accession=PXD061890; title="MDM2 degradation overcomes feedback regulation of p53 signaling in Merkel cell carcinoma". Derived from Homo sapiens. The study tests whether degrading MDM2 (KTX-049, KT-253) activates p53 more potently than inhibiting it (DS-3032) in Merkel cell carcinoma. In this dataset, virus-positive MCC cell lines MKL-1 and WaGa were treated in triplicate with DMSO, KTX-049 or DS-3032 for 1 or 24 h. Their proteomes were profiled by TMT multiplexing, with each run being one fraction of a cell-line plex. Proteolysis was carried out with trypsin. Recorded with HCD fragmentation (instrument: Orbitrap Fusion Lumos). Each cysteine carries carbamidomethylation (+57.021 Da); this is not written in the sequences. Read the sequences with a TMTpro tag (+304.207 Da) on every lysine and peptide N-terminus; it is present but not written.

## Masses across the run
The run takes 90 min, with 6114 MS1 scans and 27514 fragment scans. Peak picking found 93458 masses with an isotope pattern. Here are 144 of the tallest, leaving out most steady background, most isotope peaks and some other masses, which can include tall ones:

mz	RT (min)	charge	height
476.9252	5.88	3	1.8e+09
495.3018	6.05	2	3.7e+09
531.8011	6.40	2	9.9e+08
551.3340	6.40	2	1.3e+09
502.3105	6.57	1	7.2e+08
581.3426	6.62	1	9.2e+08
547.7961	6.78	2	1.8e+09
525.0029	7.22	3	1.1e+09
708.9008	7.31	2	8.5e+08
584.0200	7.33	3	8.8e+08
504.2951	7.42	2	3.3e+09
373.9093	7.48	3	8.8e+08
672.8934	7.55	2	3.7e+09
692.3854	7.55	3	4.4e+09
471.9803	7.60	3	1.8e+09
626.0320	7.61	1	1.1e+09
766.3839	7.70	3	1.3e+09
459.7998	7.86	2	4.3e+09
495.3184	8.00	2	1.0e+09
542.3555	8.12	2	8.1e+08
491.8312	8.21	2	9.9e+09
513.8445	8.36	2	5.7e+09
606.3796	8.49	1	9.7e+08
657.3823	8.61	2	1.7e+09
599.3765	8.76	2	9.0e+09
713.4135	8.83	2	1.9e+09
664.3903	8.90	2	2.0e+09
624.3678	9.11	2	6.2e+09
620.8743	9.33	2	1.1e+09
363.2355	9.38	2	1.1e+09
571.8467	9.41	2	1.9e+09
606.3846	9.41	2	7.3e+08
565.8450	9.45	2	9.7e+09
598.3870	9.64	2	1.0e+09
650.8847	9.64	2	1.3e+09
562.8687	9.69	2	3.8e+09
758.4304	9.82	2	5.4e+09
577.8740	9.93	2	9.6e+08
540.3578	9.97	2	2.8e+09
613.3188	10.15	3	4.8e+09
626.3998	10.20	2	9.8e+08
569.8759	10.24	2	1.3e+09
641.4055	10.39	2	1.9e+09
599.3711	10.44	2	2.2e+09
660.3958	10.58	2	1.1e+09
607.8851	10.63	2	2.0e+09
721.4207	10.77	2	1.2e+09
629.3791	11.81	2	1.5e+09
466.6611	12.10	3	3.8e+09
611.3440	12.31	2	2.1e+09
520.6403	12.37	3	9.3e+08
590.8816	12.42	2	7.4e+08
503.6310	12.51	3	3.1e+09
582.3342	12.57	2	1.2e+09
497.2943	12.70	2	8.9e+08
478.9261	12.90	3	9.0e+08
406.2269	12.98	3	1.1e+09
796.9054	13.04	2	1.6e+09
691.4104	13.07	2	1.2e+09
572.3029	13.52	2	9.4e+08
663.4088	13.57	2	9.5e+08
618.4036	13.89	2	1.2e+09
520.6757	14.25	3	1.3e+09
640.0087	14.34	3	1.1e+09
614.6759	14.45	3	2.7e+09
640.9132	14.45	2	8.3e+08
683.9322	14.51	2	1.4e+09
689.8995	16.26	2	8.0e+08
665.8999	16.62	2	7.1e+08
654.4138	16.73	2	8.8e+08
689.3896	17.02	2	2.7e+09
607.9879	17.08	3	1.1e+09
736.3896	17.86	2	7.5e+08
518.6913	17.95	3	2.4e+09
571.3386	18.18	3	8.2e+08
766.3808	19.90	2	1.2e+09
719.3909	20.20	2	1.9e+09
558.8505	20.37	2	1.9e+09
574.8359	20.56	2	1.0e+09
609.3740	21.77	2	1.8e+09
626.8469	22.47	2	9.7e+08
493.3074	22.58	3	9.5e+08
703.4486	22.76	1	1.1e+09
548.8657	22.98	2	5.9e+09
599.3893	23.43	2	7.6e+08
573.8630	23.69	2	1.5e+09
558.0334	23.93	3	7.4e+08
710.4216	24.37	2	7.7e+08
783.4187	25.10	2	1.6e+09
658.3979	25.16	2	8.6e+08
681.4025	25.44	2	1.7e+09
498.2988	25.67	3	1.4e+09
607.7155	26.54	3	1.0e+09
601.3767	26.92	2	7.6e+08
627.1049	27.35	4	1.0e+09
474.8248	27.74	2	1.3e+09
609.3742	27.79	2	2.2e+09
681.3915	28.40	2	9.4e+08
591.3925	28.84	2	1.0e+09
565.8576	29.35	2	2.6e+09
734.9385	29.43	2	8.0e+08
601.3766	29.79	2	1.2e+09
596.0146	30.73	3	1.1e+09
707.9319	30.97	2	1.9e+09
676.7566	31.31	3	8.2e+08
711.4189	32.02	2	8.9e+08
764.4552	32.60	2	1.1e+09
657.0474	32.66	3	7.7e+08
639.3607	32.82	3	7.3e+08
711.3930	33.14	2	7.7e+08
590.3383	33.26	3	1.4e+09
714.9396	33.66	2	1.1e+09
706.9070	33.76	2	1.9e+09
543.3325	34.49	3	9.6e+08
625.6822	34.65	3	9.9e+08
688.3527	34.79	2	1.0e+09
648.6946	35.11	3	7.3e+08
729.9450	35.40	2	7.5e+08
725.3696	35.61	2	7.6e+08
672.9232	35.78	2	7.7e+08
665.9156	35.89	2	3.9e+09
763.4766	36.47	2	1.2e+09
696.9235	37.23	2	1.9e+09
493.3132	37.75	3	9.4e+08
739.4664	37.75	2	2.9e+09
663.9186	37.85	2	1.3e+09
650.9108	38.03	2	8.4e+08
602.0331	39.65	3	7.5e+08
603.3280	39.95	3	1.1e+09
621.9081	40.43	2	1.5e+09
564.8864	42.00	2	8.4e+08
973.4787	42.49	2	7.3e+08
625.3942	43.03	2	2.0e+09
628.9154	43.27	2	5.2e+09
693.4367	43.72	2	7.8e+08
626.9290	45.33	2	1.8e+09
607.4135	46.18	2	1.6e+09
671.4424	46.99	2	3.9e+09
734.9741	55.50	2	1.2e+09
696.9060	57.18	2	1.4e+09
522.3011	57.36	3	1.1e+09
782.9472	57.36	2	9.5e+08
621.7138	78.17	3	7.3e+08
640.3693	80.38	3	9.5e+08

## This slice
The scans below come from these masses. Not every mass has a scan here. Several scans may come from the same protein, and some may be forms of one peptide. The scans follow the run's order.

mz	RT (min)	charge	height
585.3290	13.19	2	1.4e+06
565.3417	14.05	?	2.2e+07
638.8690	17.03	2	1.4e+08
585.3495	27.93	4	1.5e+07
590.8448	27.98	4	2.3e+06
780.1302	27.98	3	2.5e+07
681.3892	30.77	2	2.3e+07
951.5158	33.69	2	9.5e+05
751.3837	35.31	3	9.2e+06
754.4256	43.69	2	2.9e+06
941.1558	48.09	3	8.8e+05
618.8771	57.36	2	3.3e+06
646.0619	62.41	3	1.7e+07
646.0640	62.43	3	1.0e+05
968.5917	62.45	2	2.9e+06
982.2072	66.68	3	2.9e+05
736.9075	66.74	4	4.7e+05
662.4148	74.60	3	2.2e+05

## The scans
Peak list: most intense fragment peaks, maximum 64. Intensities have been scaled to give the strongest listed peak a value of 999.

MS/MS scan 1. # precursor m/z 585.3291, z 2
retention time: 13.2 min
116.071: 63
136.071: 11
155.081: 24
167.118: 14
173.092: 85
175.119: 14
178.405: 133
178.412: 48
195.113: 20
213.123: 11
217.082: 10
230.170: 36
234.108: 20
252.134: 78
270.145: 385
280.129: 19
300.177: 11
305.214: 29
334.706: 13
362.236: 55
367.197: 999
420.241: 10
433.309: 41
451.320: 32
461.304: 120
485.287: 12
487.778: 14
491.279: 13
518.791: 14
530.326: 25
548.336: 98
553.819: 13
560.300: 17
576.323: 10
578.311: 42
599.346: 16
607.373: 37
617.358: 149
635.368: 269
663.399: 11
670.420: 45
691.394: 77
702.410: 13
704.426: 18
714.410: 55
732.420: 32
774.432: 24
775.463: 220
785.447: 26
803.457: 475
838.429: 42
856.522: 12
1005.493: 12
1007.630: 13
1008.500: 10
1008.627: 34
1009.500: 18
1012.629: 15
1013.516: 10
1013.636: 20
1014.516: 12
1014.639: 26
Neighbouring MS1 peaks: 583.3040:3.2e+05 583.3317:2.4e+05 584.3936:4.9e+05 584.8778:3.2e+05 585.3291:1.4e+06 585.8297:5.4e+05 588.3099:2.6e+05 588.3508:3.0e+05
Peak identities: y1+ (116.071) | y2+ (173.092) | y3+ (270.145) | y4+ (367.197) | b1+ (362.236) | b2+ (461.304) | b3+ (548.336) | b4+ (635.368) | b5+ (732.420) | b6+ (803.457) | y2-H2O+ (155.081) | y3-H2O+ (252.134) | b3-H2O+ (530.326) | b4-H2O+ (617.358) | b5-H2O+ (714.410) | b6-H2O+ (785.447) | a2+ (433.309) | a4+ (607.373) | a5+ (704.426) | a6+ (775.463) | p-H2O++ (576.323) | internal PP-CO (167.118) | internal PP (195.113) | tag ion (305.214)
Best match: GVSSPAPPGP
Conf.: 99%
Competing matches: none found
From: Microtubule-associated serine/threonine-protein kinase 1 (MAST1, Q9Y2H9)

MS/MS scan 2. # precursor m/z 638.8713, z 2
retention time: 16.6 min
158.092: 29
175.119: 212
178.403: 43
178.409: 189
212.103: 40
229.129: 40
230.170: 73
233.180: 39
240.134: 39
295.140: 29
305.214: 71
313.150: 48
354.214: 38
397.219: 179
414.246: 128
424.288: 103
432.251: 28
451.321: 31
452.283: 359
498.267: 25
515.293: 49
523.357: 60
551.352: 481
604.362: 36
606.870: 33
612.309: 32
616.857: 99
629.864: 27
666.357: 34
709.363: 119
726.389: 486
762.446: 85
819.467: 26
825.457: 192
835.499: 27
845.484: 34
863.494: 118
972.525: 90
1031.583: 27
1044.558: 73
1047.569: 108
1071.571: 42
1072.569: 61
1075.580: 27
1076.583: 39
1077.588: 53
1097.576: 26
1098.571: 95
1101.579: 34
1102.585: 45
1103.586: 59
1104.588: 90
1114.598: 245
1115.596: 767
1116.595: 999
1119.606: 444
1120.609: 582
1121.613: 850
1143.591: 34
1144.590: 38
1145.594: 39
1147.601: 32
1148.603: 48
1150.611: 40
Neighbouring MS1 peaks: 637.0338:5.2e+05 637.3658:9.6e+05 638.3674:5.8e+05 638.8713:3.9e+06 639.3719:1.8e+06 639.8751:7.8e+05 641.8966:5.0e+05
Peak identities: y1+ (175.119) | y4+ (414.246) | y5+ (515.293) | y7+ (726.389) | y8+ (825.457) | b1+ (452.283) | b2+ (551.352) | b4+ (762.446) | b5+ (863.494) | b7+ (1031.583) | y1-NH3+ (158.092) | y2-NH3+ (229.129) | y4-NH3+ (397.219) | y5-NH3+ (498.267) | y6-NH3+ (612.309) | y7-NH3+ (709.363) | b5-H2O+ (845.484) | a1+ (424.288) | a2+ (523.357) | a5+ (835.499) | p-H2O++ (629.864) | internal PAA (240.134) | internal PNT-H2O (295.140) | internal PNT (313.150) | tag ion (305.214)
Best match: FVPNTPAAR
Conf.: 99%
Competing matches: none found
From: N-sulphoglucosamine sulphohydrolase (SGSH, P51688)

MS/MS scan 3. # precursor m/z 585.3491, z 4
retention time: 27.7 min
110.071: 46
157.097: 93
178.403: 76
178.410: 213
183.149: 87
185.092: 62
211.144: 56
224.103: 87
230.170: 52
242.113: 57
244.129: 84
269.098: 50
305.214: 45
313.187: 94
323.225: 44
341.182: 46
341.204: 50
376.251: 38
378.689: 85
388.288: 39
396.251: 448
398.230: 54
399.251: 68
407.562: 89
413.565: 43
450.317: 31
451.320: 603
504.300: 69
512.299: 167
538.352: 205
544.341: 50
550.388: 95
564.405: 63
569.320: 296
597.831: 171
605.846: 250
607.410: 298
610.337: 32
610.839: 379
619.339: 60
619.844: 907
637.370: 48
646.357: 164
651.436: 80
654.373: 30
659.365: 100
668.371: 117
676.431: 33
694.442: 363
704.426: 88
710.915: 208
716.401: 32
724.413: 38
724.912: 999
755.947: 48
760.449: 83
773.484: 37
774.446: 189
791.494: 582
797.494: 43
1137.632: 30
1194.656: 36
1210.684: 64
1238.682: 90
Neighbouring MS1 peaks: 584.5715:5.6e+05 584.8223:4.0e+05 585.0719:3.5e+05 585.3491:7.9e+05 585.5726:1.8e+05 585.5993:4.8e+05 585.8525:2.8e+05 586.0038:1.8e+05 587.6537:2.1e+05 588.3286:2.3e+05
Peak identities: y1+ (451.320) | y2+ (550.388) | y3+ (607.410) | y4+ (694.442) | y5+ (791.494) | y5++ (396.251) | b5+ (797.494) | b5++ (399.251) | b7++ (512.299) | b8+ (1137.632) | b8++ (569.320) | b9+ (1238.682) | b9++ (619.844) | b10++ (668.371) | b11++ (724.912) | b12++ (774.446) | y4-H2O+ (676.431) | y5-H2O+ (773.484) | b9-H2O++ (610.839) | b10-H2O++ (659.365) | b11-NH3++ (716.401) | a9+ (1210.684) | internal GV (157.097) | internal PL-CO (183.149) | internal PS (185.092) | internal PL (211.144) | internal PSG-H2O (224.103) | internal PSG (242.113) | internal SGV (244.129) | internal VPSG (341.182) | tag ion (305.214)
Best match: RPPAAPENTPLVPSGVK
Conf.: 99%
Competing matches: none found
From: Protein PRRC2A (PRRC2A, P48634)

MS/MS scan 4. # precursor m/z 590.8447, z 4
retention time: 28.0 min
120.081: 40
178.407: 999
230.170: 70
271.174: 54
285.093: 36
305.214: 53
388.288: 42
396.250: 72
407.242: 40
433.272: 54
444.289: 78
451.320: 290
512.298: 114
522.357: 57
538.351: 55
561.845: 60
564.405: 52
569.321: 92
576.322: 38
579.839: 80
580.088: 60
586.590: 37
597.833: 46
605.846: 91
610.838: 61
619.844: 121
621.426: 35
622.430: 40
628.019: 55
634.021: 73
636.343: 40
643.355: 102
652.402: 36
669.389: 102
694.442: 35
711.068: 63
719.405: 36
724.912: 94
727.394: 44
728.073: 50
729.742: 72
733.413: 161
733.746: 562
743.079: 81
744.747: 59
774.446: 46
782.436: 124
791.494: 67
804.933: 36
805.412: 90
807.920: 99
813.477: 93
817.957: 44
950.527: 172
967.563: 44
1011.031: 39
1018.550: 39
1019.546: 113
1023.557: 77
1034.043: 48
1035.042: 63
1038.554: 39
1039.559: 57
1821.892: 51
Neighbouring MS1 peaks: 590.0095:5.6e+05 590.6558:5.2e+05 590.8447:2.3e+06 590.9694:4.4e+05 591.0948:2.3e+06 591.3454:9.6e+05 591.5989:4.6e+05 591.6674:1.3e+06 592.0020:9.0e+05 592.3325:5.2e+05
Peak identities: no assignments
Best match: no confident match

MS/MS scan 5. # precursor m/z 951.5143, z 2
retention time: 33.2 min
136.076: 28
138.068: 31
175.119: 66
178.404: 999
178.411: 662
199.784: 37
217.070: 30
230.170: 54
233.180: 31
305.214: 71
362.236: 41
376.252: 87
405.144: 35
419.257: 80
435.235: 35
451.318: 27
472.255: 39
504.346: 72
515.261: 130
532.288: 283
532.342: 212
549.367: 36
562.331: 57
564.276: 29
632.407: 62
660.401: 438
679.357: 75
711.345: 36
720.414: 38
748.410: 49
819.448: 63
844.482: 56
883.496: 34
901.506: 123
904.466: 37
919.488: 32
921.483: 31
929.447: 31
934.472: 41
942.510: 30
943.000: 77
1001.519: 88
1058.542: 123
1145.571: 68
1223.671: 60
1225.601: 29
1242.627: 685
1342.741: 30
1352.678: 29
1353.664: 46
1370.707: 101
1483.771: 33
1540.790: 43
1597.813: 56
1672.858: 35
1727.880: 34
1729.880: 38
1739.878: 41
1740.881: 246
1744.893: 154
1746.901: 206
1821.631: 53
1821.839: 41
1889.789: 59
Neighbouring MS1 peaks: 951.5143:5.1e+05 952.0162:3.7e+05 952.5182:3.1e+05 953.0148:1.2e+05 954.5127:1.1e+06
Peak identities: y1+ (175.119) | y3+ (435.235) | y4+ (532.288) | y5+ (679.357) | y7+ (904.466) | y8+ (1001.519) | y9+ (1058.542) | y10+ (1145.571) | y11+ (1242.627) | y13+ (1483.771) | y14+ (1540.790) | b1+ (362.236) | b2+ (419.257) | b3+ (532.342) | b4+ (660.401) | b6+ (844.482) | b7+ (901.506) | b10+ (1223.671) | y4-NH3+ (515.261) | y11-NH3+ (1225.601) | y12-H2O+ (1352.678) | y12-NH3+ (1353.664) | b7-H2O+ (883.496) | a3+ (504.346) | a4+ (632.407) | p-H2O++ (942.510) | p-NH3++ (943.000) | internal PSGPPQ (564.276) | immonium Y (136.076) | tag ion (305.214)
Best match: GGLQPSGPPQFPPYR
Conf.: 99%
Competing matches: none found
From: Protein PRRC2A (PRRC2A, P48634)

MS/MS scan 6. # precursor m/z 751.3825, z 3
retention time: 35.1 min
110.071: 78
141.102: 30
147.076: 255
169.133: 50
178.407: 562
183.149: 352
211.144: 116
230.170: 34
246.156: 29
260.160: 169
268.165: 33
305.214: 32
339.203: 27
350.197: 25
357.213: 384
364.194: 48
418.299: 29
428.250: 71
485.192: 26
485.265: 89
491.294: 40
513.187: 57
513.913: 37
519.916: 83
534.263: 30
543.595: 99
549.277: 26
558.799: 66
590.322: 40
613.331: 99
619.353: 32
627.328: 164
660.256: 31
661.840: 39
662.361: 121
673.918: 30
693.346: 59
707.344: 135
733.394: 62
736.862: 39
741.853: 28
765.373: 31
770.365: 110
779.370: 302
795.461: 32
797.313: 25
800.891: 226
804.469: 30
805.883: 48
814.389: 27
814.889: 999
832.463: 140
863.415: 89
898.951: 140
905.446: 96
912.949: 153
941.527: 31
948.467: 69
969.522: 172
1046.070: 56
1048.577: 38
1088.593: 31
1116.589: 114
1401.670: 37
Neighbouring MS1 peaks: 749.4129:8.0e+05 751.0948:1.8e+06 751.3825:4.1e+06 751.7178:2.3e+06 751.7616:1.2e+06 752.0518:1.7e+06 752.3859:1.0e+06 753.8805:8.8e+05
Peak identities: y1+ (147.076) | y2+ (260.160) | y3+ (357.213) | y4+ (428.250) | b1+ (491.294) | b2+ (619.353) | b3+ (733.394) | b4+ (832.463) | b5+ (969.522) | b5++ (485.265) | b6+ (1116.589) | b6++ (558.799) | b7++ (627.328) | b8++ (707.344) | b10++ (779.370) | b11++ (814.889) | b12++ (863.415) | b13++ (912.949) | b14++ (948.467) | y3-H2O+ (339.203) | b9-H2O++ (741.853) | b10-H2O++ (770.365) | b11-H2O++ (805.883) | a4+ (804.469) | a5+ (941.527) | a6+ (1088.593) | internal PL-CO (183.149) | internal PL (211.144) | internal APV (268.165) | immonium H (110.071) | tag ion (305.214)
Best match: WQNVHFHCSGAPVAPLQ
Conf.: 99%
Competing matches: none found
From: Calcium/calmodulin-dependent protein kinase type II subunit beta (CAMK2B, Q13554)

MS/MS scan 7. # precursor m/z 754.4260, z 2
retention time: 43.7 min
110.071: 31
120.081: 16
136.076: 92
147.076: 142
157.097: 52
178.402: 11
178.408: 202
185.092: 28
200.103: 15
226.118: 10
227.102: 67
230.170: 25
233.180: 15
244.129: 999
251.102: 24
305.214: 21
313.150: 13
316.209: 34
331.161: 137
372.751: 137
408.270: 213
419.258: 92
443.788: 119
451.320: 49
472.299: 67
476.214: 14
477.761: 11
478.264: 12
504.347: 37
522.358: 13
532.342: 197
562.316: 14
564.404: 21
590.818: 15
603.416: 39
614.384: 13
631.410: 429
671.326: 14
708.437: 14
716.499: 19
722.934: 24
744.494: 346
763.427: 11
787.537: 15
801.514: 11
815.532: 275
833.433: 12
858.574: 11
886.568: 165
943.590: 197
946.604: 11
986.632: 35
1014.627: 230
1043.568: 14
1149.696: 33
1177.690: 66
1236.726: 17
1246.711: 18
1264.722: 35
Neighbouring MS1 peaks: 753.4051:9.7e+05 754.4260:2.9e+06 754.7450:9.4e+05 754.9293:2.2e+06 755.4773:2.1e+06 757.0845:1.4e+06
Peak identities: y1+ (147.076) | y2+ (244.129) | y3+ (331.161) | b1+ (419.258) | b2+ (532.342) | b3+ (631.410) | b4+ (744.494) | b5+ (815.532) | b6+ (886.568) | b7+ (943.590) | b8+ (1014.627) | b9+ (1177.690) | b10+ (1264.722) | y2-H2O+ (226.118) | y2-NH3+ (227.102) | y3-H2O+ (313.150) | y4-H2O+ (476.214) | b3-NH3+ (614.384) | b10-H2O+ (1246.711) | a2+ (504.347) | a3+ (603.416) | a4+ (716.499) | a5+ (787.537) | a6+ (858.574) | a8+ (986.632) | a9+ (1149.696) | a10+ (1236.726) | internal SP-CO (157.097) | internal SP (185.092) | internal AAG (200.103) | internal YS (251.102) | immonium Y (136.076) | tag ion (305.214)
Best match: NLVLAAGAYSPQ
Conf.: 99%
Competing matches: none found
From: Transcription initiation factor TFIID subunit 5 (TAF5, Q15542)

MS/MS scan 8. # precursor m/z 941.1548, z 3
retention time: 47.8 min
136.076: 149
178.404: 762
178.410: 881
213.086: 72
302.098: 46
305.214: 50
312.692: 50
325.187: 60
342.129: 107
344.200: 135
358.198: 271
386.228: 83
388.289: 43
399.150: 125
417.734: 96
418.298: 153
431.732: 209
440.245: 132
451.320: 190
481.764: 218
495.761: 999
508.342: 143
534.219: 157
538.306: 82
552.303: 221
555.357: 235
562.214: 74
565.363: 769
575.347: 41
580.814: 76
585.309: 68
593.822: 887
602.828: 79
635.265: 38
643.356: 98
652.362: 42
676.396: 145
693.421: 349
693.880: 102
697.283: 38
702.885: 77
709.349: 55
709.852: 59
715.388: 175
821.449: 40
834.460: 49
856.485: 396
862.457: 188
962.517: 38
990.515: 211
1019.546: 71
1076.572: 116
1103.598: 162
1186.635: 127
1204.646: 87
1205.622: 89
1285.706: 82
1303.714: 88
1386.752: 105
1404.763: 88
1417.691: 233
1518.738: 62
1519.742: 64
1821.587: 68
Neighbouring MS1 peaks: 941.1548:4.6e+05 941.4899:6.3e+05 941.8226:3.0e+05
Peak identities: y1+ (451.320) | y2+ (508.342) | y3+ (565.363) | y4+ (693.421) | y5+ (856.485) | y6+ (1019.546) | y7+ (1076.572) | y8+ (1205.622) | y10+ (1417.691) | y10++ (709.349) | y11+ (1518.738) | b1+ (418.298) | b2+ (555.357) | b3+ (715.388) | b3++ (358.198) | b4+ (862.457) | b4++ (431.732) | b5+ (990.515) | b5++ (495.761) | b6+ (1103.598) | b6++ (552.303) | b7+ (1204.646) | b7++ (602.828) | b8+ (1303.714) | b8++ (652.362) | b9+ (1404.763) | b9++ (702.885) | y4-NH3+ (676.396) | b7-H2O+ (1186.635) | b7-H2O++ (593.822) | b8-H2O+ (1285.706) | b8-H2O++ (643.356) | b9-H2O+ (1386.752) | b9-H2O++ (693.880) | a4+ (834.460) | a5+ (962.517) | internal PD (213.086) | internal DEG (302.098) | internal PDE (342.129) | internal PDEG (399.150) | internal PDEGY (562.214) | immonium Y (136.076) | tag ion (305.214) | y10++ 13C (709.852) | y11+ 13C (1519.742)
Best match: LHCFQLTVTPDEGYYQGGK
Conf.: 99%
Competing matches: none found
From: NEDD8-conjugating enzyme UBE2F (UBE2F, Q969M7)

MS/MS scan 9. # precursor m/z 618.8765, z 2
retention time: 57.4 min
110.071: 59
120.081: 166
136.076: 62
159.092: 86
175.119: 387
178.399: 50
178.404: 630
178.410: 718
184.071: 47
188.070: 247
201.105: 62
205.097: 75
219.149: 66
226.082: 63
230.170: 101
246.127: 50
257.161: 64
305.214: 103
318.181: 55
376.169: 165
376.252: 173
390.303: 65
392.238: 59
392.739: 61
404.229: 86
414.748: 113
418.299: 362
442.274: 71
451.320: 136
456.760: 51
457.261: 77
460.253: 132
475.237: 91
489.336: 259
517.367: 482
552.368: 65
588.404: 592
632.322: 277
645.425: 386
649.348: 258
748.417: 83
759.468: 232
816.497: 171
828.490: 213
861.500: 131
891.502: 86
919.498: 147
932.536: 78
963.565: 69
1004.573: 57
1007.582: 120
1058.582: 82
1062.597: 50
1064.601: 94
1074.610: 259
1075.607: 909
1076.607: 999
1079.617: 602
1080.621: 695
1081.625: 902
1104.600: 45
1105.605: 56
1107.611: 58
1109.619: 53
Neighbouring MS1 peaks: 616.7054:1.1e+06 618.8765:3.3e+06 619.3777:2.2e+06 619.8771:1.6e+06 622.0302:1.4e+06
Peak identities: y1+ (175.119) | y5+ (649.348) | y6+ (748.417) | y7+ (861.500) | b1+ (376.252) | b2+ (489.336) | b3+ (588.404) | b5+ (816.497) | b6+ (963.565) | y2-NH3+ (257.161) | y3-NH3+ (404.229) | y5-NH3+ (632.322) | internal PMF (376.169) | internal VPMF (475.237) | immonium F (120.081) | tag ion (305.214)
Best match: ALVPMFVR
Conf.: 99%
Competing matches: none found
From: NADPH--cytochrome P450 reductase (POR, P16435)

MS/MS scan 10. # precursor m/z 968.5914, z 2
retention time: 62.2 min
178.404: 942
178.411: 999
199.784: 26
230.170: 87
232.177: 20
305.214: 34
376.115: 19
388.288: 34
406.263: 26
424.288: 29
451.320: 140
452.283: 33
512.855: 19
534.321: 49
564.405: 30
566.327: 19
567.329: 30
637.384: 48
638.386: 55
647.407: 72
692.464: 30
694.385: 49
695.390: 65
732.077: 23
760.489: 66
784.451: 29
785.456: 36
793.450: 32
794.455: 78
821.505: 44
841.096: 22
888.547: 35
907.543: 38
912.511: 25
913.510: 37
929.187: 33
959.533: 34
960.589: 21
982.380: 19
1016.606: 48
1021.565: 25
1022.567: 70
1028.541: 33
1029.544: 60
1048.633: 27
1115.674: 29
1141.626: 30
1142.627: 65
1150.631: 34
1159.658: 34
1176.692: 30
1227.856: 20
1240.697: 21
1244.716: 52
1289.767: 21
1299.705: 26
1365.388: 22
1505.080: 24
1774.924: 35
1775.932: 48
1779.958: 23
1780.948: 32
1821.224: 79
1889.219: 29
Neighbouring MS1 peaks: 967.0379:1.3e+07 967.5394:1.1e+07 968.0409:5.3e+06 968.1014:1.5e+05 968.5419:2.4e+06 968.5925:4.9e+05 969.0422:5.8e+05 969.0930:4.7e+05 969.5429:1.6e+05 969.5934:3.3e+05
Peak identities: y1+ (451.320) | y2+ (564.405) | y3+ (692.464) | y4+ (821.505) | y6+ (1048.633) | y7+ (1176.692) | y8+ (1289.767) | b1+ (406.263) | b2+ (534.321) | b3+ (647.407) | b4+ (760.489) | b5+ (888.547) | b6+ (1016.606) | b7+ (1115.674) | b8+ (1244.716) | y7-NH3+ (1159.658) | tag ion (305.214)
Best match: TQLIQQVEQLK
Conf.: 99%
Competing matches: none found
From: Transcription factor MafB (MAFB, Q9Y5Q3)

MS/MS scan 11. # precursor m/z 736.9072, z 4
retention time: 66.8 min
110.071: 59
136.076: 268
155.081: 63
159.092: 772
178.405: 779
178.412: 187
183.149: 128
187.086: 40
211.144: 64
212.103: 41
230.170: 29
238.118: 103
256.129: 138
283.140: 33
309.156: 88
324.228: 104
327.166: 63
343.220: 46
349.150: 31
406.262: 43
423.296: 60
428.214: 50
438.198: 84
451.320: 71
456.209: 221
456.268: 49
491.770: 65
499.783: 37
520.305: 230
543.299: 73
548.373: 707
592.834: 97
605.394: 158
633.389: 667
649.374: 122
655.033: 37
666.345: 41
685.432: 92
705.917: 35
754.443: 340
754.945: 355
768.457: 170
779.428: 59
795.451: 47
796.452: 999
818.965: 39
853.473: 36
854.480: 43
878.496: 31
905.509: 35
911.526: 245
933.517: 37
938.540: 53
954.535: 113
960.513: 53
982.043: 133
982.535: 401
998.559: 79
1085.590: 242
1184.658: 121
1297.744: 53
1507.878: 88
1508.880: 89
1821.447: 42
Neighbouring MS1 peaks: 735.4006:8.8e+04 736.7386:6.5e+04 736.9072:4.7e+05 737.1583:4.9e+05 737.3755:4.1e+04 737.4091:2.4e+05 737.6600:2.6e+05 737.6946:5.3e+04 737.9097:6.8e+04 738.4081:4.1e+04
Peak identities: y1+ (451.320) | y2+ (548.373) | y3+ (685.432) | y3++ (343.220) | y5+ (911.526) | y5++ (456.268) | y6+ (998.559) | y6++ (499.783) | y7+ (1085.590) | y7++ (543.299) | y8+ (1184.658) | y8++ (592.834) | y9+ (1297.744) | y9++ (649.374) | y10++ (705.917) | y11+ (1507.878) | y11++ (754.443) | y12++ (818.965) | y13++ (854.480) | y15++ (933.517) | y16++ (982.043) | y16+++ (655.033) | b1+ (406.262) | b2+ (520.305) | b3+ (633.389) | b4+ (796.452) | b5+ (982.535) | b4-NH3+ (779.428) | a3+ (605.394) | a4+ (768.457) | a5+ (954.535) | internal PG (155.081) | internal PL-CO (183.149) | internal PL (211.144) | internal PGT-H2O (238.118) | internal PGT (256.129) | internal PLL (324.228) | internal PGTA (327.166) | internal PLLV (423.296) | internal PGTAE (456.209) | immonium H (110.071) | immonium Y (136.076) | immonium W (159.092) | y11++ 13C (754.945) | y11+ 13C (1508.880)
Best match: TNLYWPGTAEPLLVSSPEHPK
Conf.: 99%
Competing matches: none found
From: N-sulphoglucosamine sulphohydrolase (SGSH, P51688)

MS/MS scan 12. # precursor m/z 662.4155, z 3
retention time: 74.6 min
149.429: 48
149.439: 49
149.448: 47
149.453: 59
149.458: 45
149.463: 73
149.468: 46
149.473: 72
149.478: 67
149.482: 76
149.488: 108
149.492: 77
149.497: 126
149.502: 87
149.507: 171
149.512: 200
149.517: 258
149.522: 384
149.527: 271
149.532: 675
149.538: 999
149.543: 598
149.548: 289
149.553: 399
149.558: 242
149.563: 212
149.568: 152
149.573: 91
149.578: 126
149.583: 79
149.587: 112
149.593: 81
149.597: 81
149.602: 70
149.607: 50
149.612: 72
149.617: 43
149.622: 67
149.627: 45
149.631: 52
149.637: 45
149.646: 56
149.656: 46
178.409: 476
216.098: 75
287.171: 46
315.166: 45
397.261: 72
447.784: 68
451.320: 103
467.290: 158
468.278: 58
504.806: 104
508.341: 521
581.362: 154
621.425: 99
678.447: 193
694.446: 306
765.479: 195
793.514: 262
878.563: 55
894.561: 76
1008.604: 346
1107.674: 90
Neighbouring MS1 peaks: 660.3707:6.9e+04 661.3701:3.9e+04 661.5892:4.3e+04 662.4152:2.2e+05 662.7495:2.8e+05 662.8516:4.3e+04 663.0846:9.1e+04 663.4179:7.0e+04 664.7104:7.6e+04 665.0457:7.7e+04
Peak identities: y1+ (451.320) | y2+ (508.341) | y3+ (621.425) | y4+ (678.447) | y5+ (765.479) | y6+ (878.563) | b1+ (468.278) | b2+ (581.362) | b3+ (694.446) | b4+ (793.514) | b5+ (894.561) | b7+ (1008.604) | b8+ (1107.674) | internal TGG (216.098) | internal VTGG (315.166)
Best match: YILVTGGVISGIGK
Conf.: 99%
Competing matches: none found
From: CTP synthase 1 (CTPS1, P17812) (or a close relative)

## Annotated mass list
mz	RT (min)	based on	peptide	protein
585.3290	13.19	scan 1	GVSSPAPPGP	MAST1
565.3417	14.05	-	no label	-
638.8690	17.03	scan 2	FVPNTPAAR	SGSH
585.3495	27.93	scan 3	RPPAAPENTPLVPSGVK	PRRC2A
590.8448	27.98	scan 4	no label	-
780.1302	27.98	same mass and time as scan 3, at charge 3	RPPAAPENTPLVPSGVK	PRRC2A
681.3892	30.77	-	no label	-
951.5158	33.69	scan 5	GGLQPSGPPQFPPYR	PRRC2A
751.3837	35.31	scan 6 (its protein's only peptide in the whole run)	WQNVHFHCSGAPVAPLQ	CAMK2B (rests on one peptide)
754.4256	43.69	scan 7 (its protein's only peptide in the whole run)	NLVLAAGAYSPQ	TAF5 (rests on one peptide)
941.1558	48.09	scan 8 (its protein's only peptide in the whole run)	LHCFQLTVTPDEGYYQGGK	UBE2F (rests on one peptide)
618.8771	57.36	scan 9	ALVPMFVR	POR
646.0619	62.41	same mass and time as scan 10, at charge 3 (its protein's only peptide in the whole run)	TQLIQQVEQLK	MAFB (rests on one peptide)
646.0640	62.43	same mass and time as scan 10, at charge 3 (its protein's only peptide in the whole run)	TQLIQQVEQLK	MAFB (rests on one peptide)
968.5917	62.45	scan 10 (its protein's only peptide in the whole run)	TQLIQQVEQLK	MAFB (rests on one peptide)
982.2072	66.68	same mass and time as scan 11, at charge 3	TNLYWPGTAEPLLVSSPEHPK	SGSH
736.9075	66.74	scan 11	TNLYWPGTAEPLLVSSPEHPK	SGSH
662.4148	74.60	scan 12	YILVTGGVISGIGK	CTPS1 (or a close relative)

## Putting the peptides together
- Scans 2 and 11: 2 peptides of N-sulphoglucosamine sulphohydrolase (SGSH, P51688). These scans cover residues 225-233 and 283-303 of its 502 residues.
- Scans 3 and 5: 2 peptides of Protein PRRC2A (PRRC2A, P48634). These scans cover residues 124-140 and 233-247 of its 2157 residues.